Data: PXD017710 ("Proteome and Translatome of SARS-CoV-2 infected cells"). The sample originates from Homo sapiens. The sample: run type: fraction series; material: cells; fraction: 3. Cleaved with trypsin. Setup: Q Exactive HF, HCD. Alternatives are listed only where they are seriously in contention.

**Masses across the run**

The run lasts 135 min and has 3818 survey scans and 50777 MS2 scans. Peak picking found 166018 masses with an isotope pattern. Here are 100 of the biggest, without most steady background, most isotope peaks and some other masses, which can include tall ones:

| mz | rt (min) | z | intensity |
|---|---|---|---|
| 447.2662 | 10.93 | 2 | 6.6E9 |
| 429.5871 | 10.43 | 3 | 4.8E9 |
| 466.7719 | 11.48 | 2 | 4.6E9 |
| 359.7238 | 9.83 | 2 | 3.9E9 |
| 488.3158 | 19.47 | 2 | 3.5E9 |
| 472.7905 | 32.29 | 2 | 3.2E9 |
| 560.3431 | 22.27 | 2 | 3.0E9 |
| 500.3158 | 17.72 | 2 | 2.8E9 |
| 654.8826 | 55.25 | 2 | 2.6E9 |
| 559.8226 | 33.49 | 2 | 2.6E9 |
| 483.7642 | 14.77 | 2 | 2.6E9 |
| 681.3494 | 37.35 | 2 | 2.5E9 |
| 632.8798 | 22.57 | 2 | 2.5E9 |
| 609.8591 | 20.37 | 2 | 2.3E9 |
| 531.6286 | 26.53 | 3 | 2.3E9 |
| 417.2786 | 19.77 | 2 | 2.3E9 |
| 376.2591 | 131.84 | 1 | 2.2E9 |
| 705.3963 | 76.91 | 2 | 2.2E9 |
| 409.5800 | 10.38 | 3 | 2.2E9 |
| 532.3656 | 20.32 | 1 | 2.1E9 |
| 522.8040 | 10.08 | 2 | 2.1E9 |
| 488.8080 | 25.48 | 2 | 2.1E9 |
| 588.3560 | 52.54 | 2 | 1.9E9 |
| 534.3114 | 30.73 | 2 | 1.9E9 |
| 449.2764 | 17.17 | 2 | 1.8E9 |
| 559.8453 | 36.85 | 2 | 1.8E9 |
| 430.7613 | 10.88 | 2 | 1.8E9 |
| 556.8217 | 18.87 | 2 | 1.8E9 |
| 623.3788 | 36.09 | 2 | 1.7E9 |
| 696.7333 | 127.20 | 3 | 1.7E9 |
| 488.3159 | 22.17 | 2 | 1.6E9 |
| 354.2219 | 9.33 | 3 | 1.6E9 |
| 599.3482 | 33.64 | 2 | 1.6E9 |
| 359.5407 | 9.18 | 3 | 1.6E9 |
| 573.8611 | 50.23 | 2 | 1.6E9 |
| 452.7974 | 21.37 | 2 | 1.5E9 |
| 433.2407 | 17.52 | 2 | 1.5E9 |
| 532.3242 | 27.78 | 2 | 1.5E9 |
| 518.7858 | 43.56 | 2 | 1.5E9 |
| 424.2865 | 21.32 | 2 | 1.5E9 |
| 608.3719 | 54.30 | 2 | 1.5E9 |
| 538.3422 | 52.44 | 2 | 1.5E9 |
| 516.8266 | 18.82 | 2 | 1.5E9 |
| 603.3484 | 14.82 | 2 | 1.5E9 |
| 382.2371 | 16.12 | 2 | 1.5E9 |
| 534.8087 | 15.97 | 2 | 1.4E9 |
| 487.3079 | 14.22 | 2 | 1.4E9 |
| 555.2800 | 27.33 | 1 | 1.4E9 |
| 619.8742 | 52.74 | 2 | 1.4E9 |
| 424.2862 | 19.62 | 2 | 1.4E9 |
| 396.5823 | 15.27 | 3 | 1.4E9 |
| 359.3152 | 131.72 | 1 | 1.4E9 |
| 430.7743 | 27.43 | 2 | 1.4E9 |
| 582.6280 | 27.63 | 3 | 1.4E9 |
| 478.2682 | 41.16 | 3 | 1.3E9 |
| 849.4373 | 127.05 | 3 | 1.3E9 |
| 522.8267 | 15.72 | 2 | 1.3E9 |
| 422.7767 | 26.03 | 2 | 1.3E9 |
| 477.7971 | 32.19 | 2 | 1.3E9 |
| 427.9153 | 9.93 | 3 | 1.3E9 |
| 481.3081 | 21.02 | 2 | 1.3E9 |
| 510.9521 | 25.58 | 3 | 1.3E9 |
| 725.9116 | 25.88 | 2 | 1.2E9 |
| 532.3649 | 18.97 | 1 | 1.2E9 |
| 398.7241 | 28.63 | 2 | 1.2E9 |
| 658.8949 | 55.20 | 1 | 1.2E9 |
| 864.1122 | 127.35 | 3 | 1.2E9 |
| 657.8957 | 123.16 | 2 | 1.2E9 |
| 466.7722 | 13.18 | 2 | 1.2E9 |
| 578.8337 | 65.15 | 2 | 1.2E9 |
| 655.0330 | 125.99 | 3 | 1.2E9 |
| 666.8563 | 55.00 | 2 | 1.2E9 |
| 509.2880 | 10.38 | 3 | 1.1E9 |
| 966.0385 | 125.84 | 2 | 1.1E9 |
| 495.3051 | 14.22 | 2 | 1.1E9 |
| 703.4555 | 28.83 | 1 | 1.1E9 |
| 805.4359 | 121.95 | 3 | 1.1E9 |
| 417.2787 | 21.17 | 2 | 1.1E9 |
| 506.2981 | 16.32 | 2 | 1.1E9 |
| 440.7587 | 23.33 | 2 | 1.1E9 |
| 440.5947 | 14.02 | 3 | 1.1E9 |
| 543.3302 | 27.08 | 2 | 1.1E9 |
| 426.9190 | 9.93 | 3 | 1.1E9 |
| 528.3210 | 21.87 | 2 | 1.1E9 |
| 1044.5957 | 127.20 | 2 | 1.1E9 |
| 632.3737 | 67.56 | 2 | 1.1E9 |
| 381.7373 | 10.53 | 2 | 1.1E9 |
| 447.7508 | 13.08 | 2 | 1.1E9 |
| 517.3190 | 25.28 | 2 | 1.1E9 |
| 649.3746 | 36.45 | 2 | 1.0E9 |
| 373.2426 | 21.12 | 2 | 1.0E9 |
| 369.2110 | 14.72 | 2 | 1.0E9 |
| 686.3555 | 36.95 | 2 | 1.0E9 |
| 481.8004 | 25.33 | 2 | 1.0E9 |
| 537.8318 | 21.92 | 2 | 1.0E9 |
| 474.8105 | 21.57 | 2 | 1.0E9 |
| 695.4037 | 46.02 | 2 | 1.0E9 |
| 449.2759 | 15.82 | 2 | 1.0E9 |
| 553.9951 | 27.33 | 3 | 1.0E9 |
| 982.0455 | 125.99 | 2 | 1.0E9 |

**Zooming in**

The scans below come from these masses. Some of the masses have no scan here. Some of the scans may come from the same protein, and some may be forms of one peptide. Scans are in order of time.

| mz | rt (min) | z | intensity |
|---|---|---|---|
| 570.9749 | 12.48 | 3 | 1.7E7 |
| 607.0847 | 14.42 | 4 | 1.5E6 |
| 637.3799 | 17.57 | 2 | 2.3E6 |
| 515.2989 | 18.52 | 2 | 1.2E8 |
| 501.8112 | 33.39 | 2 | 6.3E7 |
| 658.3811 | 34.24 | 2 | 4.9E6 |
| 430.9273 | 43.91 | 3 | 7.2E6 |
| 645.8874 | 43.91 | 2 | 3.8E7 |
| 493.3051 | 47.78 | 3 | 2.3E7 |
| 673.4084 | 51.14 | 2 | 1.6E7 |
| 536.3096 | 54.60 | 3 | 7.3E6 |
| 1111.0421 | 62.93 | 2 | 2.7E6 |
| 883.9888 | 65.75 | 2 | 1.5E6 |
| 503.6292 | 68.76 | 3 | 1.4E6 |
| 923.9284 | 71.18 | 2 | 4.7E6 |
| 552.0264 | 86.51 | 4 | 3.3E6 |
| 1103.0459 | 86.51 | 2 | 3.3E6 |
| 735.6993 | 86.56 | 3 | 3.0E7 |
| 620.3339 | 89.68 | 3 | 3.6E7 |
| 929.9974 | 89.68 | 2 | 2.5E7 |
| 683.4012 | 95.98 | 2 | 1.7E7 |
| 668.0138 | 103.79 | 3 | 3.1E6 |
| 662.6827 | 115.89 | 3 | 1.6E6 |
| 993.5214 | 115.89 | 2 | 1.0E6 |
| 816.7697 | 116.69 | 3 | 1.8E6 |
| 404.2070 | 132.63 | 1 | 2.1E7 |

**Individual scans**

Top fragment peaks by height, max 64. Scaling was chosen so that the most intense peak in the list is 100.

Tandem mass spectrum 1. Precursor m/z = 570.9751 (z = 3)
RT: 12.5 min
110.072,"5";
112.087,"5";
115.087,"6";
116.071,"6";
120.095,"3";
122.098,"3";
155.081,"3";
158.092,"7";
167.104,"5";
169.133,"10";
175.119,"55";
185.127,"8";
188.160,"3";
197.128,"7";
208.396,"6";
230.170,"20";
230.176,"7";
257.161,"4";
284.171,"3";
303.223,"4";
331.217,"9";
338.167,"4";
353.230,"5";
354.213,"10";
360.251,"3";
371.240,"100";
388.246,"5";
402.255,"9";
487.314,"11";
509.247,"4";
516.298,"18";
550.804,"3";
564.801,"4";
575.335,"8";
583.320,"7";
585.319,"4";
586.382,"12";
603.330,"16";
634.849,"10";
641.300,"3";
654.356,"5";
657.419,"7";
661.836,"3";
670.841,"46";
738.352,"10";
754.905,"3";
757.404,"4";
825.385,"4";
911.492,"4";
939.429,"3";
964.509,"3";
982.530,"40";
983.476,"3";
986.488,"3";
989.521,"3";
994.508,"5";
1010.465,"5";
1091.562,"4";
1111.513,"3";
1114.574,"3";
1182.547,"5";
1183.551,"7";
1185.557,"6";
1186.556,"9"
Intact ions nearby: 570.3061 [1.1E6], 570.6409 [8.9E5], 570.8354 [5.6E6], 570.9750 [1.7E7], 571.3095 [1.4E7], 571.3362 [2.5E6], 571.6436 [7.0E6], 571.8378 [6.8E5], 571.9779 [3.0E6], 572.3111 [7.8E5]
Peaks accounted for: Imm-R-NH3 112.087; internal-PG 155.081; y1-NH3 158.092; internal-PV-CO 169.133; y1 175.119; internal-PV 197.128; whole tag 230.170; y2-NH3 257.161; a1 303.223; b1 331.217; y3-H2O 353.230; y3-NH3 354.213; y3 371.240; b2 402.255; b3 516.298; b10^2+ 564.801; a4 575.335; y5 583.320; b4-H2O 585.319; b4 603.330; b12-H2O^2+ 661.836; b12^2+ 670.841; b6 757.404; y10-NH3 994.508; y11-NH3 1091.562
Sequence: (tmt)-TANSPGSGARPDPVR
Estimated probability: 0.99
Could also be: nothing close

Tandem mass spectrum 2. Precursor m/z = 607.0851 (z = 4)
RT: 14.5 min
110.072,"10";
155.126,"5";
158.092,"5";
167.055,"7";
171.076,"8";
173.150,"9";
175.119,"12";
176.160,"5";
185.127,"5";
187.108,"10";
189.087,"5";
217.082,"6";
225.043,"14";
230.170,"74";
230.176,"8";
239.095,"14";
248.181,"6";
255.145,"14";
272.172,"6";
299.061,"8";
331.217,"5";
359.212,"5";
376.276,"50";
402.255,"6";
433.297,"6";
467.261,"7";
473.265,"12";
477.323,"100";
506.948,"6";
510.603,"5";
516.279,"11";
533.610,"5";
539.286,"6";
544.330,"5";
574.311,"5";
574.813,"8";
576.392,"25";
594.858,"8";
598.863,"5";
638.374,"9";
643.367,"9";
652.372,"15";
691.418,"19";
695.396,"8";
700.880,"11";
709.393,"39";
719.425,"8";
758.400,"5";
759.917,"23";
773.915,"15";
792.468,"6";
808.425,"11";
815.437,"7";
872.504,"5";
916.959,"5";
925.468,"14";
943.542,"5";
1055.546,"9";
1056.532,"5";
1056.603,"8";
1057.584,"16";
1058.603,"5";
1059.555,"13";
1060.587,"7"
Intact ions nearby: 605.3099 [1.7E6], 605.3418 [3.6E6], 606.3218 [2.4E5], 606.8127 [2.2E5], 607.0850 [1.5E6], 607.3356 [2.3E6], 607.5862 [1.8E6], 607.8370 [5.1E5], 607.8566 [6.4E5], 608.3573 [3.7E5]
Peaks accounted for: internal-TS-H2O 171.076; internal-TS 189.087; internal-ES 217.082; whole tag 230.170; y1 376.276; b8^3+ 473.265; y2 477.323; b9^3+ 516.279; y3 576.392; b7-H2O^2+ 643.367; b7^2+ 652.372; y4 691.418; b8-NH3^2+ 700.880; b8^2+ 709.393; b9^2+ 773.915; y5 792.468; b10-H2O^2+ 808.425; b12-NH3^2+ 916.959; b12^2+ 925.468
Sequence: (tmt)-K(tmt)REENTSNESTDVTK(tmt)
Estimated probability: 0.99
Could also be: nothing close

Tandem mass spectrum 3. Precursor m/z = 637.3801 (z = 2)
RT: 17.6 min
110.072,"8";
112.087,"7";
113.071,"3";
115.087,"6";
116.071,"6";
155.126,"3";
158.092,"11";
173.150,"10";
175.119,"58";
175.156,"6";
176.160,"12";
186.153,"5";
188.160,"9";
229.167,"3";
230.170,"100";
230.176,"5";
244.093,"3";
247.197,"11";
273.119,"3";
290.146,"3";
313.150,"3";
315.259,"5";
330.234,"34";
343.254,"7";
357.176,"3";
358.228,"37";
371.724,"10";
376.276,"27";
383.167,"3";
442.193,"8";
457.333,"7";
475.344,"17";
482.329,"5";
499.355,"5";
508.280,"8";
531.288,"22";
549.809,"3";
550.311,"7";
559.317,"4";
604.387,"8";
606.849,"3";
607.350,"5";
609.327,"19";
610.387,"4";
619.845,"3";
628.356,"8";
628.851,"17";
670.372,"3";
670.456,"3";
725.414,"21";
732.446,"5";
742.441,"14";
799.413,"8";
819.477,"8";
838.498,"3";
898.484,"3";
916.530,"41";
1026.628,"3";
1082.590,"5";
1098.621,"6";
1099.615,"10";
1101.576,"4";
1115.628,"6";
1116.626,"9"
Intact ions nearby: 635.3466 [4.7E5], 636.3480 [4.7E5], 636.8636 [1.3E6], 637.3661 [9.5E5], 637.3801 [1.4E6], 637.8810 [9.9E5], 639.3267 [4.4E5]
Peaks accounted for: whole tag 230.170; internal-PSQ 313.150; a1 330.234; internal-QEV 357.176; b1 358.228; y1 376.276; internal-PSQE 442.193; y2-H2O 457.333; y2 475.344; y3 604.387; b4 670.372; y4 732.446; b5 799.413; y5 819.477; b6 898.484; y6 916.530
Sequence: (tmt)-QPSQEVK(tmt)
Estimated probability: 0.99
Could also be: nothing close

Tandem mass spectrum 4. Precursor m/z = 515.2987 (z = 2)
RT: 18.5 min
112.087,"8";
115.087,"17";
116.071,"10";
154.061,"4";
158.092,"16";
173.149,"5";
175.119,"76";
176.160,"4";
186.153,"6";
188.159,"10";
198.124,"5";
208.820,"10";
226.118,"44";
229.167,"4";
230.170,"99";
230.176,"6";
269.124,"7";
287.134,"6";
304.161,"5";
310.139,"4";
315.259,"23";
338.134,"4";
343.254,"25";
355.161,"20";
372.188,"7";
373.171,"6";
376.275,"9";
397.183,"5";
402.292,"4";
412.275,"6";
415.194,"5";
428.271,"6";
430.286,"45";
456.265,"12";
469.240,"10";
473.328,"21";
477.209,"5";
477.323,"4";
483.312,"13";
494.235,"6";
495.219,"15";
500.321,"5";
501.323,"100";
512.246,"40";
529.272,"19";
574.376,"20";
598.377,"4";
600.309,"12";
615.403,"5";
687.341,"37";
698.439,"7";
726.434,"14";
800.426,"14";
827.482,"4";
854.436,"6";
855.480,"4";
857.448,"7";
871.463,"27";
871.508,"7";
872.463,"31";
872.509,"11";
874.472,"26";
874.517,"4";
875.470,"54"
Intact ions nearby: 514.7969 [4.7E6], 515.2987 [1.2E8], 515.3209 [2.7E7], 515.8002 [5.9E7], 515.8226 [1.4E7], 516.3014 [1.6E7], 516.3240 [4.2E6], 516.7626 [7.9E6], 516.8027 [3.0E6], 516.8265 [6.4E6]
Peaks accounted for: Imm-R-NH3 112.087; y1-NH3 158.092; y1 175.119; internal-PQ-CO 198.124; internal-PQ 226.118; whole tag 230.170; y2-NH3 287.134; y2 304.161; a1 315.259; b1 343.254; internal-PQE 355.161; a2 402.292; b2-H2O 412.275; y3-NH3 415.194; b2 430.286; a3 473.328; b3-H2O 483.312; b3 501.323; y4-NH3 512.246; y4 529.272; b4 598.377; y5 600.309; y6 687.341; a5 698.439; b5 726.434; a6 827.482; b6 855.480
Sequence: (tmt)-ISAPQER
Estimated probability: 0.99
Could also be: nothing close

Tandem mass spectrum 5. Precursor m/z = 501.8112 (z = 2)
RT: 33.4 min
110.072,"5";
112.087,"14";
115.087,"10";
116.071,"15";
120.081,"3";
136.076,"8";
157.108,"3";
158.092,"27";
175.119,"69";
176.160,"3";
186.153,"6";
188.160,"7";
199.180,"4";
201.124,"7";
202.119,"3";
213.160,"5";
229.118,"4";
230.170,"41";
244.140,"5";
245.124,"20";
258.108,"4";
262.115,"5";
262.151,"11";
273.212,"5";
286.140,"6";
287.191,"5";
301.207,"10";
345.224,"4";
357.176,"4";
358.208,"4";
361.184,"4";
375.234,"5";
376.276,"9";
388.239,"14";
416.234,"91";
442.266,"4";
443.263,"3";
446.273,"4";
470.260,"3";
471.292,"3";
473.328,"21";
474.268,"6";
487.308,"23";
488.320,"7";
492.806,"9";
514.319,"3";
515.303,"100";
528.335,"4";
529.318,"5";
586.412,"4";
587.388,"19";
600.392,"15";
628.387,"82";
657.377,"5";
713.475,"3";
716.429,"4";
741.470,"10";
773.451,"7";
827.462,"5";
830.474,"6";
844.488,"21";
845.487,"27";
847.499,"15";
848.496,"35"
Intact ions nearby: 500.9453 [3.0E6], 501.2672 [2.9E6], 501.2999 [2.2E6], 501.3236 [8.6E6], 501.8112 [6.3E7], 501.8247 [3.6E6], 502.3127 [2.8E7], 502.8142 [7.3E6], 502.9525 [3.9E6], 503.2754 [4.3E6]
Peaks accounted for: Imm-R-NH3 112.087; y1-H2O 157.108; y1-NH3 158.092; y1 175.119; internal-IS 201.124; internal-VL 213.160; internal-EV 229.118; whole tag 230.170; y2-H2O 244.140; y2-NH3 245.124; y2 262.151; b1 287.191; y3-NH3 358.208; y3 375.234; a2 388.239; b2 416.234; y4-NH3 471.292; a3 487.308; y4 488.320; precursor-H2O^2+ 492.806; b3 515.303; y5 587.388; a4 600.392; b4 628.387; a5 713.475; y6 716.429; b5 741.470
Sequence: (tmt)-GEVLISR
Estimated probability: 0.95
Could also be: nothing close

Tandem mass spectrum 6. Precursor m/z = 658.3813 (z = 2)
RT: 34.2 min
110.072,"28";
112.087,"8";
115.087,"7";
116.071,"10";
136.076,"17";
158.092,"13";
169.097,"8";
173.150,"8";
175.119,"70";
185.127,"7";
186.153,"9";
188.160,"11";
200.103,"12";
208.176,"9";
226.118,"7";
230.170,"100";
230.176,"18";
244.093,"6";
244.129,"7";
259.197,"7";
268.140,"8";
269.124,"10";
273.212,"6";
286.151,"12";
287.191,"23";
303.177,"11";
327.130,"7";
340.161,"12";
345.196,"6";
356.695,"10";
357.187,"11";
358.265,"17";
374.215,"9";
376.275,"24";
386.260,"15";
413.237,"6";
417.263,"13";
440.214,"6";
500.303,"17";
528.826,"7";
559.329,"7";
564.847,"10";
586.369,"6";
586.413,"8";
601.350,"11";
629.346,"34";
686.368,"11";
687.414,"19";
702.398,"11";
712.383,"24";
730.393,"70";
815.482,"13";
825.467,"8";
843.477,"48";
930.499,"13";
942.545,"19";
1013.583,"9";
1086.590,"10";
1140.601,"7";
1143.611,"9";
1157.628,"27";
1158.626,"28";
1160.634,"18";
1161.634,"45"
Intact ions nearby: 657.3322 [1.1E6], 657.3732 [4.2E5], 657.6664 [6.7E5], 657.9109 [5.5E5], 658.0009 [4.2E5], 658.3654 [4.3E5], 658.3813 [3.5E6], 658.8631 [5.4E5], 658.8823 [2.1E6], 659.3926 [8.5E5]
Peaks accounted for: Imm-R-NH3 112.087; y1-NH3 158.092; y1 175.119; internal-AQ 200.103; whole tag 230.170; internal-NE 244.093; a1 259.197; y2-NH3 286.151; b1 287.191; y2 303.177; y3-NH3 357.187; a2 358.265; y3 374.215; b2 386.260; b3 500.303; y5 586.369; a4 601.350; b4 629.346; y6 687.414; a5 702.398; b5-H2O 712.383; b5 730.393; a6 815.482; b6-H2O 825.467; b6 843.477; y8 930.499; b7 942.545; b8 1013.583
Sequence: (tmt)-GVNETLVAQR
Estimated probability: 0.99
Could also be: nothing close

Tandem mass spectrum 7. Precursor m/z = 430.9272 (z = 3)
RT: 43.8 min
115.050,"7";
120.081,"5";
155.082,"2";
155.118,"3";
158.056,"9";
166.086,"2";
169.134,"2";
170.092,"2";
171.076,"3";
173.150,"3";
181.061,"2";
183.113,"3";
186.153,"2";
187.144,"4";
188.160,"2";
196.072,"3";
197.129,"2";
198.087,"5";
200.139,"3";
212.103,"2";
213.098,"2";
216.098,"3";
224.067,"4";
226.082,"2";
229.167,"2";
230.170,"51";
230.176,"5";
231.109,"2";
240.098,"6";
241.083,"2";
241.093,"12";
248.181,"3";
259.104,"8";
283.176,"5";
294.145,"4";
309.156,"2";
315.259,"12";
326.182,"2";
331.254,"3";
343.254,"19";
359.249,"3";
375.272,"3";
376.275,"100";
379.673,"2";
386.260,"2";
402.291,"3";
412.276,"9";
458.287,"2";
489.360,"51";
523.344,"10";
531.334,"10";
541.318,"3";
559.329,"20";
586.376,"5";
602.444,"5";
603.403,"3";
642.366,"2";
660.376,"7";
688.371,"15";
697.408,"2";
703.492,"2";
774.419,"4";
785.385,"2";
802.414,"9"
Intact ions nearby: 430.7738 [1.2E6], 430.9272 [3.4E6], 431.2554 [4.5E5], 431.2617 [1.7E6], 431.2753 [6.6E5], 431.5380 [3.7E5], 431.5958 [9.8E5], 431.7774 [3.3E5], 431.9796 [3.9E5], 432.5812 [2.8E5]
Peaks accounted for: whole tag 230.170; a1 315.259; b1 343.254; y1-NH3 359.249; y1 376.275; a2 402.291; b2-H2O 412.276; y2 489.360; a3 531.334; b3-H2O 541.318; b3 559.329; y3-NH3 586.376; y3 603.403; a4 660.376; b4 688.371; a5 774.419; b5-NH3 785.385; b5 802.414
Sequence: (tmt)-ISEENIK(tmt)
Estimated probability: 0.95
Could also be: nothing close

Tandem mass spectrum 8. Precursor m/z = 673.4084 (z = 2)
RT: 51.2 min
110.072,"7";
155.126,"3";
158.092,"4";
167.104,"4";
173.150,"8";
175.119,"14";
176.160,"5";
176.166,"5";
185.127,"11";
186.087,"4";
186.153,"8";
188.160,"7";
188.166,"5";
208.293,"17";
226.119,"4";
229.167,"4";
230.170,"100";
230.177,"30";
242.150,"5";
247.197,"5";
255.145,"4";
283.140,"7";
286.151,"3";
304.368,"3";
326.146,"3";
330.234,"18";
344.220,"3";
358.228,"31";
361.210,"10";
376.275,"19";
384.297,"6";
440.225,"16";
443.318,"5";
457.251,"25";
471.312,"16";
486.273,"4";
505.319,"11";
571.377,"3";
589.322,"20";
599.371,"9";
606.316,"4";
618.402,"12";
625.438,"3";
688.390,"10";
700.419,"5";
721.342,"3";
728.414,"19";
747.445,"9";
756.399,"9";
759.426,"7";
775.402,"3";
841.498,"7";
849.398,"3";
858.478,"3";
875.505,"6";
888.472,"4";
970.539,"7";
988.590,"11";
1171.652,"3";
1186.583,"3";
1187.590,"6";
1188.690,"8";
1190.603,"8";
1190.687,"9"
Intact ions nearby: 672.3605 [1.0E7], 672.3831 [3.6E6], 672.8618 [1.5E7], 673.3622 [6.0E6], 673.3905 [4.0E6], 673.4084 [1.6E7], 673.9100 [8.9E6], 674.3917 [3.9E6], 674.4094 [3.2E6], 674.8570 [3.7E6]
Peaks accounted for: whole tag 230.170; a1 330.234; b1 358.228; y1 376.275; a2 443.318; b2 471.312; y2 505.319; a3 571.377; b3 599.371; y3 618.402; a4 700.419; b4 728.414; y4 747.445; b5 841.498; y5-NH3 858.478; y5 875.505; b6 970.539; y6 988.590
Sequence: (tmt)-QLQELEK(tmt)
Estimated probability: 0.85
Could also be: (tmt)-QIQELEK(tmt), probability 0.15
The I/L forms fit the peaks equally well.

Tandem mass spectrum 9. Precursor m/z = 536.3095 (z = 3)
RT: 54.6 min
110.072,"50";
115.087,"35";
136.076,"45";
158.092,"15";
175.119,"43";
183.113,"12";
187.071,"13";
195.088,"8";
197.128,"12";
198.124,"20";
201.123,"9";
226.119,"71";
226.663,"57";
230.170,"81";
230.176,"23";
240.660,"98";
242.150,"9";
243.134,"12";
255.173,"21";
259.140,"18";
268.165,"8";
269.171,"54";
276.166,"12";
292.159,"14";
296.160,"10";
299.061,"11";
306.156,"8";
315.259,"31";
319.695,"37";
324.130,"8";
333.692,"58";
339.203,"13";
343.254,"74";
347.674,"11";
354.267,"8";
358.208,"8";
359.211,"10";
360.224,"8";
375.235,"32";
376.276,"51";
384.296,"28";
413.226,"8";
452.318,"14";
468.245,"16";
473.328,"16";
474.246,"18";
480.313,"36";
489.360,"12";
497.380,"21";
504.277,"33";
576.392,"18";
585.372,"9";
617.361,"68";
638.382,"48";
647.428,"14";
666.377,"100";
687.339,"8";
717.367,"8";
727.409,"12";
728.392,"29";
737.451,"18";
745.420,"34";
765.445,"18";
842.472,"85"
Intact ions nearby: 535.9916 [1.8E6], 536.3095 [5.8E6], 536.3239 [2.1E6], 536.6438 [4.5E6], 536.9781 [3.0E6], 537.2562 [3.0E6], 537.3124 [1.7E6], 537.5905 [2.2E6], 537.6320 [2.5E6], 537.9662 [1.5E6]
Peaks accounted for: Imm-H 110.072; y1-NH3 158.092; y1 175.119; internal-VT-H2O 183.113; internal-GE 187.071; internal-HG 195.088; internal-VP 197.128; internal-PQ-CO 198.124; internal-VT 201.123; internal-PQ 226.119; whole tag 230.170; b2^2+ 240.660; internal-QI 242.150; internal-IE 243.134; y2-NH3 259.140; b3^2+ 269.171; y2 276.166; a1 315.259; internal-HGE 324.130; b4^2+ 333.692; internal-PQI 339.203; b1 343.254; y3-NH3 358.208; y3 375.235; y7-NH3^2+ 413.226; a2 452.318; internal-PQIE 468.245; b2 480.313; y4 504.277; y5 617.361; a4 638.382; b4 666.377; y6-H2O 727.409; y6-NH3 728.392; a5 737.451; y6 745.420; b5 765.445; y7 842.472
Sequence: (tmt)-LHGEVPQIEVTR
Estimated probability: 0.99
Could also be: nothing close

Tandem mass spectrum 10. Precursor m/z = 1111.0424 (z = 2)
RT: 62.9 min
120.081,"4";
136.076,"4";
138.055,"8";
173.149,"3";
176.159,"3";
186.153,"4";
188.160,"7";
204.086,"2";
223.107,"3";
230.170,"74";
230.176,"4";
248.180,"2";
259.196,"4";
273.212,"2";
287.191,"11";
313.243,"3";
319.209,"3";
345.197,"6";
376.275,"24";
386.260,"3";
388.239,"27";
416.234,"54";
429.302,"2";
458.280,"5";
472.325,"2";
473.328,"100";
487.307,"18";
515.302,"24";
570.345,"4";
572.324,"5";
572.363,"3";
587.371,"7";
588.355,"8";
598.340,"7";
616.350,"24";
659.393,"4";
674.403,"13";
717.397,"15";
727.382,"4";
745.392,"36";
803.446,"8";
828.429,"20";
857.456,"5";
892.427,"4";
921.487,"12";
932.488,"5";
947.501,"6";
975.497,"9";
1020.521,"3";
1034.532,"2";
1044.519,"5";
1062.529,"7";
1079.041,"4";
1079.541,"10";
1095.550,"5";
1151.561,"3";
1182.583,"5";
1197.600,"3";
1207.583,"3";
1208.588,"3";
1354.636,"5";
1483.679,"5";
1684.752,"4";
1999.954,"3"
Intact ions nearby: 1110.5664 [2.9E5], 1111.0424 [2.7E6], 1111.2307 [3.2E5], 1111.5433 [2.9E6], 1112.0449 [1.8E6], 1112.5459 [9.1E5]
Peaks accounted for: Imm-F 120.081; Imm-Y 136.076; whole tag 230.170; a1 259.196; b1 287.191; y1 376.275; a2 388.239; b2 416.234; y2 473.328; a3 487.307; b3 515.302; y3-NH3 570.345; y3 587.371; a4 588.355; b4-H2O 598.340; b4 616.350; y4 674.403; a5 717.397; b5-H2O 727.382; b5 745.392; y5 803.446; b6-CH4SO 828.429; b6 892.427; y6 932.488; b7-CH4SO 975.497; b8-CH4SO 1062.529; precursor-CH4SO^2+ 1079.041; precursor-CH4SO^2+ isotope 1079.541; y7 1095.550; y8 1182.583; b10-CH4SO 1354.636; b11-CH4SO 1483.679; b13-CH4SO 1684.752
Sequence: (tmt)-GEVTEM(ox)FSYEESNPK(tmt)
Estimated probability: 0.99
Could also be: nothing close

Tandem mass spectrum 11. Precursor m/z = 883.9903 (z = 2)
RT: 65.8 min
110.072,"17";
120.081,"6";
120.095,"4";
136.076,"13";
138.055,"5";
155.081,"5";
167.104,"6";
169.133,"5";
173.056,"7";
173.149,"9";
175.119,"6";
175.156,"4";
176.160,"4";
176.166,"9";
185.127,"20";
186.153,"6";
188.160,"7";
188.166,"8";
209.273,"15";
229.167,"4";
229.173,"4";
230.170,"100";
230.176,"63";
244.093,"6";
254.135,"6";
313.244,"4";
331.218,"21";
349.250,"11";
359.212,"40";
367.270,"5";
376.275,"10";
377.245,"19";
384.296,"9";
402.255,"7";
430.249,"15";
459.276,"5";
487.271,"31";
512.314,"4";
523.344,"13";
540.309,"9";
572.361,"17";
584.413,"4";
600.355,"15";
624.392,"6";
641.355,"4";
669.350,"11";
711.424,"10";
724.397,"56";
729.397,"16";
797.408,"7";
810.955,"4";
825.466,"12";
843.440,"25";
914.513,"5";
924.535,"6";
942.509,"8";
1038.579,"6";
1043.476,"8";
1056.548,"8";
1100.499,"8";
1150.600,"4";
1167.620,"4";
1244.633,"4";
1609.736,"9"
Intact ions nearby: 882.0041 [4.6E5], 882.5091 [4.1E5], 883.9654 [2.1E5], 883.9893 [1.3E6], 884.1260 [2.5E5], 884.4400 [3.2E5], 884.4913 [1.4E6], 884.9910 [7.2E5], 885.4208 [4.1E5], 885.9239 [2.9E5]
Peaks accounted for: Imm-F 120.081; whole tag 230.170; a1 331.218; b1 359.212; a2 402.255; b2 430.249; a3 459.276; b3 487.271; y2 523.344; a4 572.361; b4 600.355; y3 624.392; y4 711.424; b5 729.397; y5 825.466; b6 843.440; a7 914.513; y6 924.535; b7 942.509; y7 1038.579; b8 1056.548; y8-NH3 1150.600; y8 1167.620; b10 1244.633
Sequence: (tmt)-EAGIENVNSTK(tmt)F
Estimated probability: 0.99
Could also be: nothing close

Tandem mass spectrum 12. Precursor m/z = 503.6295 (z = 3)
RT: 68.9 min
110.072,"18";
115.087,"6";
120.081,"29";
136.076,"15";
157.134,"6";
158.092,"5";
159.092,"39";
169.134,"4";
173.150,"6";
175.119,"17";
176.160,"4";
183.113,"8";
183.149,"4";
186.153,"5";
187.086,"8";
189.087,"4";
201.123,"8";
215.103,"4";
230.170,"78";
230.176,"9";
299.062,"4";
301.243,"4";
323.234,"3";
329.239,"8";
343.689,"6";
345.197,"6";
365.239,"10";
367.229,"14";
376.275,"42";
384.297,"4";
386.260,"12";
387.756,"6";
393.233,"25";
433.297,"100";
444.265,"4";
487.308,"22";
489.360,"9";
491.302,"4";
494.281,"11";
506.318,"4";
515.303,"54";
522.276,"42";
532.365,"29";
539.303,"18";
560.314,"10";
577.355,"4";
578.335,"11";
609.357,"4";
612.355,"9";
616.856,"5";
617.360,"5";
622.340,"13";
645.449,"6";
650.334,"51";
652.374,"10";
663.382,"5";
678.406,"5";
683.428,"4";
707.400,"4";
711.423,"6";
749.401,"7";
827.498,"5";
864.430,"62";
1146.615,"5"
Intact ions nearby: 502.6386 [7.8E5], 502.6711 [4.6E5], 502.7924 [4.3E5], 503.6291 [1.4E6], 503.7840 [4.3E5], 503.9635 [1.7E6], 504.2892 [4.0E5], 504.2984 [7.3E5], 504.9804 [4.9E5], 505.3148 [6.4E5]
Peaks accounted for: Imm-Y 136.076; internal-VD 215.103; whole tag 230.170; a1 365.239; y1 376.275; b1 393.233; y2 433.297; a2 494.281; b2 522.276; y3 532.365; a3 622.340; y4 645.449; b3 650.334; b4 749.401; b5 864.430
Sequence: (tmt)-YEQVDLVGK(tmt)
Estimated probability: 0.99
Could also be: nothing close

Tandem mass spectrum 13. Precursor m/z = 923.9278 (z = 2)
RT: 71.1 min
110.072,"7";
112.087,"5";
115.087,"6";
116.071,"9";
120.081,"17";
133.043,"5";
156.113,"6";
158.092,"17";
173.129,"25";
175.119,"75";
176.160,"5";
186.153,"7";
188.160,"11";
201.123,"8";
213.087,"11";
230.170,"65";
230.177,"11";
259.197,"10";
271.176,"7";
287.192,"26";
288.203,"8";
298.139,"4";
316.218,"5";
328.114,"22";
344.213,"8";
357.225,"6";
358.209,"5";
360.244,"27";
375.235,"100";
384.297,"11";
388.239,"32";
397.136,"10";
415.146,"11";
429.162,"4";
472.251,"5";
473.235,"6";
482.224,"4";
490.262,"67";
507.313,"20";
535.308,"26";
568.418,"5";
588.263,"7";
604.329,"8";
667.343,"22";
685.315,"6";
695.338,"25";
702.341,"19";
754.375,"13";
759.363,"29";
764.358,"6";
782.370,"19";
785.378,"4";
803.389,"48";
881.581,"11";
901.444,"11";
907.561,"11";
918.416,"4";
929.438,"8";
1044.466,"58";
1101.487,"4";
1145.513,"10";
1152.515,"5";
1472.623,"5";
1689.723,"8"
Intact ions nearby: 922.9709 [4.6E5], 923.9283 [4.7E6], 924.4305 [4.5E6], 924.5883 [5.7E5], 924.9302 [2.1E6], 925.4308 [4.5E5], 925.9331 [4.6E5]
Peaks accounted for: Imm-R-NH3 112.087; Imm-F 120.081; Imm-C(cam) 133.043; y1-NH3 158.092; internal-SI-CO 173.129; y1 175.119; internal-SI 201.123; internal-PD 213.087; whole tag 230.170; a1 259.197; y2-NH3 271.176; b1 287.192; y2 288.203; internal-PDD 328.114; y3-H2O 357.225; y3-NH3 358.209; a2 360.244; y3 375.235; b2 388.239; internal-PDDS 415.146; internal-DTPD 429.162; y4-H2O 472.251; y4-NH3 473.235; y4 490.262; a3 507.313; b3 535.308; y5-NH3 588.263; a4 667.343; y6-NH3 685.315; b4 695.338; y6 702.341; a5 754.375; b5-H2O 764.358; b5 782.370; y7-H2O 785.378; y7 803.389; a6 901.444; y8 918.416; b6 929.438; b7 1044.466; b8 1145.513; y10 1152.515; b11 1472.623
Sequence: (tmt)-GTFC(cam)SFDTPDDSIR
Estimated probability: 0.99
Could also be: nothing close

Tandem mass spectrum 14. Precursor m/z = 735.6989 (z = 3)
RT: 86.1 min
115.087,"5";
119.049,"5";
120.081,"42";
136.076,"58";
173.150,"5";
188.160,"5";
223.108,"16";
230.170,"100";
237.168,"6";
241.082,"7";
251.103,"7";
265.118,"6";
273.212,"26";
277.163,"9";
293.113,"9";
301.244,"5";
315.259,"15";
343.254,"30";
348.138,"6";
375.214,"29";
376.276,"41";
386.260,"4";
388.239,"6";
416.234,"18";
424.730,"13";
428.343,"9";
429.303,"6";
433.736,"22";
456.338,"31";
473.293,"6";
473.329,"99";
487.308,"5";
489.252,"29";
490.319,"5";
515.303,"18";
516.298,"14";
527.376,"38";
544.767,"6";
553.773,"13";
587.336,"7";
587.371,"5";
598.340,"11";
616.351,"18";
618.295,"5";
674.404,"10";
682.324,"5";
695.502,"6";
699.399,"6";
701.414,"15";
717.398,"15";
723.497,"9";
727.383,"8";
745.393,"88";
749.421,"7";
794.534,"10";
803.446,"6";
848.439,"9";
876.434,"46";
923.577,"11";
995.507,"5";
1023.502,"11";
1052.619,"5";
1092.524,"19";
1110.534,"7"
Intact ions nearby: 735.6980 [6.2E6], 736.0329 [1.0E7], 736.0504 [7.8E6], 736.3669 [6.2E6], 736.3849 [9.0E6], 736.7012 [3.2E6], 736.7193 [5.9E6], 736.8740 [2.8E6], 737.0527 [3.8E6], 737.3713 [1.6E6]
Relative to scan 10, this peptide measures about 16.00 Da lighter. Recurring here: that scan's b3, b4, b5, y1, y2, y3, y4 and y5. Shifted by that mass: scan 10's b6 to 876.434.
Peaks accounted for: Imm-F 120.081; Imm-Y 136.076; internal-SY-CO 223.108; whole tag 230.170; y2^2+ 237.168; internal-SY 251.103; internal-YE-CO 265.118; internal-YE 293.113; y1 376.276; a2 388.239; b2 416.234; y2 473.329; a3 487.308; b3 515.303; y3 587.371; b4-H2O 598.340; b4 616.351; y4 674.404; a5 717.398; b5-H2O 727.383; b5 745.393; y5 803.446; a6 848.439; b6 876.434; a7 995.507; b7 1023.502; b8-H2O 1092.524; b8 1110.534
Sequence: (tmt)-GEVTEMFSYEESNPK(tmt)
Estimated probability: 0.99
Could also be: nothing close

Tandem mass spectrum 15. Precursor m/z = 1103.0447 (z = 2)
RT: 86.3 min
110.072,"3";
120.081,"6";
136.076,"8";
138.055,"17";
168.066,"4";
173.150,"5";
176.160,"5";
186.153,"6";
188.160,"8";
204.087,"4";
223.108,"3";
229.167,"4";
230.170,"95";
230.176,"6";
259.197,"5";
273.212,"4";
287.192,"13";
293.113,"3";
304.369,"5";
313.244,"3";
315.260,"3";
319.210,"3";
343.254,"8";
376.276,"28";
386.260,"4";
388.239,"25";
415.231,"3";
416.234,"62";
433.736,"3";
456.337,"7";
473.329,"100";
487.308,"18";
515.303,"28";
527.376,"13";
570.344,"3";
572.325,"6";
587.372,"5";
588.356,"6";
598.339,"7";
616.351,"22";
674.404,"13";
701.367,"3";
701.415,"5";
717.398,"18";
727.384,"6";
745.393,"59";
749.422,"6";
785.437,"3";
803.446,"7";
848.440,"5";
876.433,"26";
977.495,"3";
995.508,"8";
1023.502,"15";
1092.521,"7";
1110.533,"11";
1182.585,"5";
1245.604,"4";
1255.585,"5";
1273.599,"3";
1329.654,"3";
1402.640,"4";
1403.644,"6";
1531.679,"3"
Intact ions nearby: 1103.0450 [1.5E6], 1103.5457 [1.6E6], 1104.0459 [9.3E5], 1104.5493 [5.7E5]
The same neutral mass as scan 14, at another charge and at about the same time. Recurring here: that scan's b6, b7, b8, y1, y2, y3, y4 and y5.
Peaks accounted for: Imm-F 120.081; Imm-Y 136.076; whole tag 230.170; a1 259.197; b1 287.192; internal-YE 293.113; y1 376.276; a2 388.239; b2 416.234; y2 473.329; a3 487.308; b3 515.303; y3-NH3 570.344; y3 587.372; a4 588.356; b4-H2O 598.339; b4 616.351; y4 674.404; a5 717.398; b5-H2O 727.384; b5 745.393; y5-H2O 785.437; y5 803.446; a6 848.440; b6 876.433; a7 995.508; b7 1023.502; b8-H2O 1092.521; b8 1110.533; y8 1182.585; a9 1245.604; b9-H2O 1255.585; b9 1273.599; y9 1329.654; b10 1402.640; b10 isotope 1403.644; b11 1531.679
Sequence: (tmt)-GEVTEMFSYEESNPK(tmt)
Estimated probability: 0.99
Could also be: nothing close

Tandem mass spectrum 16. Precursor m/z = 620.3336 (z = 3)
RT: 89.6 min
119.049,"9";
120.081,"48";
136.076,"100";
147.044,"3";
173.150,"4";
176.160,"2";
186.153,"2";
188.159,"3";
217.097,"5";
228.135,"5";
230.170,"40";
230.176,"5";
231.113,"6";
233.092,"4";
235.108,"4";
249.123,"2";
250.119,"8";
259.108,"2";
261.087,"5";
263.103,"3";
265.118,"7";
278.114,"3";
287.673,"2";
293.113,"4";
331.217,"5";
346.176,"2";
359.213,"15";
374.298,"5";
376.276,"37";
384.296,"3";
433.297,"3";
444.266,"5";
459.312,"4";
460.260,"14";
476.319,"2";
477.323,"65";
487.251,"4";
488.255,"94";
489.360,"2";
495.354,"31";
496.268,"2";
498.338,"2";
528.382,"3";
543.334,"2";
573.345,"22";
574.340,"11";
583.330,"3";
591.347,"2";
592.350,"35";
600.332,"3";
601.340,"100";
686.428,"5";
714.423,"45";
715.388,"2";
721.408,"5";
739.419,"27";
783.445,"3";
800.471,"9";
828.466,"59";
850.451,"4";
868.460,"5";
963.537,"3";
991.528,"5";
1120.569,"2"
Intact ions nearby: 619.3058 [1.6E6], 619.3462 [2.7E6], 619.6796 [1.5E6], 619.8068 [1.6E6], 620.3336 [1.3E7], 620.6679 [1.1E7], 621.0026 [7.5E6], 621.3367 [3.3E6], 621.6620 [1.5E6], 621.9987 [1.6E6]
Peaks accounted for: Imm-F 120.081; Imm-Y 136.076; internal-IN 228.135; whole tag 230.170; internal-FD-CO 235.108; internal-NY-CO 250.119; internal-FD 263.103; internal-YE-CO 265.118; internal-NY 278.114; y3-H2O^2+ 287.673; internal-YE 293.113; a1 331.217; b1 359.213; y1 376.276; y2-H2O 459.312; a2 460.260; y2 477.323; b2 488.255; a3 573.345; y3-H2O 574.340; b3-H2O 583.330; y3 592.350; b3 601.340; a4 686.428; b4 714.423; y4-H2O 721.408; y4 739.419; a5 800.471; b5 828.466; y5-H2O 850.451; y5 868.460; a6 963.537; b6 991.528; b7 1120.569
Sequence: (tmt)-EEIINYEFDTK(tmt)
Estimated probability: 0.99
Could also be: nothing close

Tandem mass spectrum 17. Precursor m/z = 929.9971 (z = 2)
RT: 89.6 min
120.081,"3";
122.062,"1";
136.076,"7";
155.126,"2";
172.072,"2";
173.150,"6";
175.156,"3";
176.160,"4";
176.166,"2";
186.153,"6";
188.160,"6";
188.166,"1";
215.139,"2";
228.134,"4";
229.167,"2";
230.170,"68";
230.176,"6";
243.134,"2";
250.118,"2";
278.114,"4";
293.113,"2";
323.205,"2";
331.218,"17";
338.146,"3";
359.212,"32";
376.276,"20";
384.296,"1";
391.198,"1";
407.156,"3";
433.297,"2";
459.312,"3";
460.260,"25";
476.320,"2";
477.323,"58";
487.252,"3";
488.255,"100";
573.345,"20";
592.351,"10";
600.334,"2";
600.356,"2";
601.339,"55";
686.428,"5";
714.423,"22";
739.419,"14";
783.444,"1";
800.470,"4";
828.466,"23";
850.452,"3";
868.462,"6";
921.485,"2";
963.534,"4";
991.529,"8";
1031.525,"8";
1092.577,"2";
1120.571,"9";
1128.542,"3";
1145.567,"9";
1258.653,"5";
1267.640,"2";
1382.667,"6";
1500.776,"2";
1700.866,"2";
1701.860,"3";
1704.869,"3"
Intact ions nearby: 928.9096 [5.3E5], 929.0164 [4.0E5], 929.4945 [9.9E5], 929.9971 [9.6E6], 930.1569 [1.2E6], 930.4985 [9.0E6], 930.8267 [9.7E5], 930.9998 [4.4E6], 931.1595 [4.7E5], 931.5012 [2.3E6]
Same neutral mass as scan 16, at another charge and at about the same time. Shared peaks include that scan's b5, b6, b7, y1, y2, y3, y4 and y5.
Peaks accounted for: Imm-F 120.081; Imm-Y 136.076; internal-EI-CO 215.139; internal-IN 228.134; whole tag 230.170; internal-EI 243.134; internal-NY-CO 250.118; internal-NY 278.114; internal-YE 293.113; a1 331.218; b1 359.212; y1 376.276; internal-INY 391.198; internal-NYE 407.156; y2-H2O 459.312; a2 460.260; y2 477.323; b2 488.255; a3 573.345; y3 592.351; b3 601.339; a4 686.428; b4 714.423; y4 739.419; a5 800.470; b5 828.466; y5-H2O 850.452; y5 868.462; precursor-NH3^2+ 921.485; a6 963.534; b6 991.529; y6 1031.525; a7 1092.577; b7 1120.571; y7-NH3 1128.542; y7 1145.567; y8 1258.653; b8 1267.640; b9 1382.667; y10 1500.776
Sequence: (tmt)-EEIINYEFDTK(tmt)
Estimated probability: 0.99
Could also be: nothing close

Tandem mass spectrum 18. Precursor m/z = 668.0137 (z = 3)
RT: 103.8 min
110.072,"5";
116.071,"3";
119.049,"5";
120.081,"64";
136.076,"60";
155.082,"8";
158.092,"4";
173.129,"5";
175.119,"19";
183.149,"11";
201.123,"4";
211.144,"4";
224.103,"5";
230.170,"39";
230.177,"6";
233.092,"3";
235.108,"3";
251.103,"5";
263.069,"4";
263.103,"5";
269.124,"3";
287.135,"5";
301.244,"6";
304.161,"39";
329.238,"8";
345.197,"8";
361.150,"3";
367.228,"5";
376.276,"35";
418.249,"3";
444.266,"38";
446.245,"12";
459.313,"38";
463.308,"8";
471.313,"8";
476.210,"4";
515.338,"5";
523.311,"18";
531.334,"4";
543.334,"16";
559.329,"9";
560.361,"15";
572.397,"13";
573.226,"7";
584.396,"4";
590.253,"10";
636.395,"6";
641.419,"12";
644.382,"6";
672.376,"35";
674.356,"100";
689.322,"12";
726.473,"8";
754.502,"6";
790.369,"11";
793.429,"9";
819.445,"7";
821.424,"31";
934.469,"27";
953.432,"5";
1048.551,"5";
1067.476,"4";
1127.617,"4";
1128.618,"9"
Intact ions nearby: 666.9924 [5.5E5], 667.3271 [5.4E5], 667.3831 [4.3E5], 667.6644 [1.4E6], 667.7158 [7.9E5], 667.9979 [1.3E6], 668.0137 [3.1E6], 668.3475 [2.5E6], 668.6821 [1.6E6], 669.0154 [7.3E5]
Peaks accounted for: Imm-F 120.081; Imm-Y 136.076; whole tag 230.170; a1 301.244; b1 329.238; y4^2+ 367.228; y1 376.276; b2 444.266; y2-CH4SO 459.313; a3 515.338; y2 523.311; b3 543.334; y3-CH4SO 572.397; y3 636.395; a4 644.382; b4 672.376; y5-CH4SO 726.473; b5 819.445; b6 934.469
Sequence: (tmt)-VDVEFDYDGPLM(ox)K(tmt)
Estimated probability: 0.99
Could also be: nothing close

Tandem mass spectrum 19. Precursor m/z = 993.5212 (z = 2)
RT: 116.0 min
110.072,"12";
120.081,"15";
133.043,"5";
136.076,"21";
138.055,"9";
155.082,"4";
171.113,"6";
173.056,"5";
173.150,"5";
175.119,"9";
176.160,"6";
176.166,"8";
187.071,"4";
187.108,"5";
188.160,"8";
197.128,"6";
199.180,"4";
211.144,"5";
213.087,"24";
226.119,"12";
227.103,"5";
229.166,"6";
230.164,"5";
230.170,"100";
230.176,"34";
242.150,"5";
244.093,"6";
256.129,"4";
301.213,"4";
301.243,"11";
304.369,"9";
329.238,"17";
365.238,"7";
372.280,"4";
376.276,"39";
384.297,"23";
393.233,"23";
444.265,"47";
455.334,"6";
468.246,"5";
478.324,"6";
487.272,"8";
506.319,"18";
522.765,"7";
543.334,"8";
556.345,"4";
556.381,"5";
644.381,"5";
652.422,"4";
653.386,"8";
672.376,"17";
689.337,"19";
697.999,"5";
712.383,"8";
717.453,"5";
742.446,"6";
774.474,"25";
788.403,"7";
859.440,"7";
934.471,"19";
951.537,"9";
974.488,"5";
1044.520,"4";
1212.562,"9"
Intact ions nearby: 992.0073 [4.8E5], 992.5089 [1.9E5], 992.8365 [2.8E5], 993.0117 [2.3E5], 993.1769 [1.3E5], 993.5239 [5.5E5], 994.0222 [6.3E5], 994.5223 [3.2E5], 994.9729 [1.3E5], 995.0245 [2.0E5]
Against scan 18, this peptide measures about 15.99 Da lighter. Recurring here: scan 18's b1, b2, b3, b4, b6 and y1.
Peaks accounted for: Imm-F 120.081; Imm-Y 136.076; whole tag 230.170; a1 301.243; b1 329.238; y1 376.276; b2 444.265; b3 543.334; a4 644.381; b4 672.376; y4 717.453; y5 774.474; b6 934.471; b8 1212.562
Sequence: (tmt)-VDVEFDYDGPLMK(tmt)
Estimated probability: 0.99
Could also be: nothing close

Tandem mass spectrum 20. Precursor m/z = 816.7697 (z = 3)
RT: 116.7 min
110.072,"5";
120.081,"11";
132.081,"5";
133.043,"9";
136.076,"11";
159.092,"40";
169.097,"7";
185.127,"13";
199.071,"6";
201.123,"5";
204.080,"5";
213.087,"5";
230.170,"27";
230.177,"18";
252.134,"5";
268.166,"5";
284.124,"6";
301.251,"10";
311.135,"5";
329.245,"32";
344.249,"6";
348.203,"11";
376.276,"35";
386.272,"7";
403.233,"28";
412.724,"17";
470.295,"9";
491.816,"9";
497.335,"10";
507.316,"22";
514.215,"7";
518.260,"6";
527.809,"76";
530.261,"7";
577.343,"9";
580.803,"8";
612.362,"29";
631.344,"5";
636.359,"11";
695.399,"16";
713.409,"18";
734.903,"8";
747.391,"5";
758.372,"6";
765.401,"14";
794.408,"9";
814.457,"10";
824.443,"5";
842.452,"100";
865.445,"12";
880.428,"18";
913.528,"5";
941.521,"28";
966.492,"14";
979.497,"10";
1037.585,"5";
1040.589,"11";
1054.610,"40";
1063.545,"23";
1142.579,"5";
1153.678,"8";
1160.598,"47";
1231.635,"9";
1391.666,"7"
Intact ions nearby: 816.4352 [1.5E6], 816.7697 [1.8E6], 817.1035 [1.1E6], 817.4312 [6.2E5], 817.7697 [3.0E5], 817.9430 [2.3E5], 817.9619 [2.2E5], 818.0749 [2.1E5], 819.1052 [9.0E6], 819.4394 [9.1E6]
Peaks accounted for: Imm-W 159.092; whole tag 230.170; y1 376.276; b1 386.272; b6^2+ 470.295; y2 507.316; b7^2+ 527.809; b8^2+ 577.343; y3 636.359; b10^2+ 734.903; y4-H2O 747.391; y4 765.401; y5 880.428; y6 979.497; b7-NH3 1037.585; b7 1054.610; b8 1153.678
Sequence: (tmt)-RPLTLEDVWEVDEEMK(tmt) selected as M+1
Estimated probability: 0.99
Could also be: nothing close

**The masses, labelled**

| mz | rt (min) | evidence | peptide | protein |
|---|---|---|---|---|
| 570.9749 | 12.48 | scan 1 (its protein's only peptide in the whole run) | (tmt)-TANSPGSGARPDPVR | DDX10 (rests on one peptide) |
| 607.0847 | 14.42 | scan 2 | (tmt)-K(tmt)REENTSNESTDVTK(tmt) | EP300 |
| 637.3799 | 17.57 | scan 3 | (tmt)-QPSQEVK(tmt) | EP300 |
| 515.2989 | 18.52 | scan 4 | (tmt)-ISAPQER | ACTR1B (or a close relative) |
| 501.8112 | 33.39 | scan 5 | (tmt)-GEVLISR | AP2M1 (or a close relative) |
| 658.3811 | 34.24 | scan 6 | (tmt)-GVNETLVAQR | RELCH |
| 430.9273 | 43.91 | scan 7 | (tmt)-ISEENIK(tmt) | AP2M1 |
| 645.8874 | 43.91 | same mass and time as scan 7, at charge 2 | (tmt)-ISEENIK(tmt) | AP2M1 |
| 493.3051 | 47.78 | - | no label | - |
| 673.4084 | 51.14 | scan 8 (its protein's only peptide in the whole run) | (tmt)-QLQELEK(tmt) | TRIM21 (or a close relative) (rests on one peptide) |
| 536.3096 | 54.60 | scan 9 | (tmt)-LHGEVPQIEVTR | RELCH (or a close relative) |
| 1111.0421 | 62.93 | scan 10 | (tmt)-GEVTEM(ox)FSYEESNPK(tmt) | HM13 |
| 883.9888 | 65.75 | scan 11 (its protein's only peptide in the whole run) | (tmt)-EAGIENVNSTK(tmt)F | ABCC2 (rests on one peptide) |
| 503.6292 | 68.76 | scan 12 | (tmt)-YEQVDLVGK(tmt) | DDX50 |
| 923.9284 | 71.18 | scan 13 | (tmt)-GTFC(cam)SFDTPDDSIR | ABAT |
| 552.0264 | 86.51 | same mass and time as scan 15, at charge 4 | (tmt)-GEVTEMFSYEESNPK(tmt) | HM13 |
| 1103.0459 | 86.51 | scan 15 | (tmt)-GEVTEMFSYEESNPK(tmt) | HM13 |
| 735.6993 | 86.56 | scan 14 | (tmt)-GEVTEMFSYEESNPK(tmt) | HM13 |
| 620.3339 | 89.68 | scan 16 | (tmt)-EEIINYEFDTK(tmt) | HM13 |
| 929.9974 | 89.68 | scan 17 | (tmt)-EEIINYEFDTK(tmt) | HM13 |
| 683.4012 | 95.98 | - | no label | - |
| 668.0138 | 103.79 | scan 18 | (tmt)-VDVEFDYDGPLM(ox)K(tmt) | ABAT |
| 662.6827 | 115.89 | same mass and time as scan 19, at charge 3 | (tmt)-VDVEFDYDGPLMK(tmt) | ABAT |
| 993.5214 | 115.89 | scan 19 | (tmt)-VDVEFDYDGPLMK(tmt) | ABAT |
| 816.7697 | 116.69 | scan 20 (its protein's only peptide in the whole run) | (tmt)-RPLTLEDVWEVDEEMK(tmt) selected as M+1 | ABCC2 (rests on one peptide) |
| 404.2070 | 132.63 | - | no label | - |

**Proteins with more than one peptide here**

- Scans 2 and 3: 2 peptides of Histone acetyltransferase p300 (EP300, Q09472). These scans cover residues 971-977 and 1528-1542 of its 2414 residues.
- Scans 5 and 7: 2 peptides of AP-2 complex subunit mu (AP2M1, Q96CW1). These scans cover residues 12-18 and 96-102 of its 435 residues. 1 of the peptides could also come from a close relative.
- Scans 6 and 9: 2 peptides of Isoform 2 of RAB11-binding protein RELCH (RELCH, Q9P260-2). These scans cover residues 775-786 and 1028-1037 of its 1250 residues. 1 of the peptides could also come from a close relative.
- Scans 10, 14, 15, 16 and 17: 2 peptides of Signal peptide peptidase (HM13, Q8TCT9). These scans cover residues 151-161 and 338-352 of its 377 residues.
- Scans 11 and 20: 2 peptides of ATP-binding cassette sub-family C member 2 (ABCC2, Q92887). These scans cover residues 219-234 and 1534-1545 of its 1545 residues.
- Scans 13, 18 and 19: 2 peptides of 4-aminobutyrate aminotransferase, mitochondrial (ABAT, P80404). These scans cover residues 35-47 and 437-450 of its 500 residues.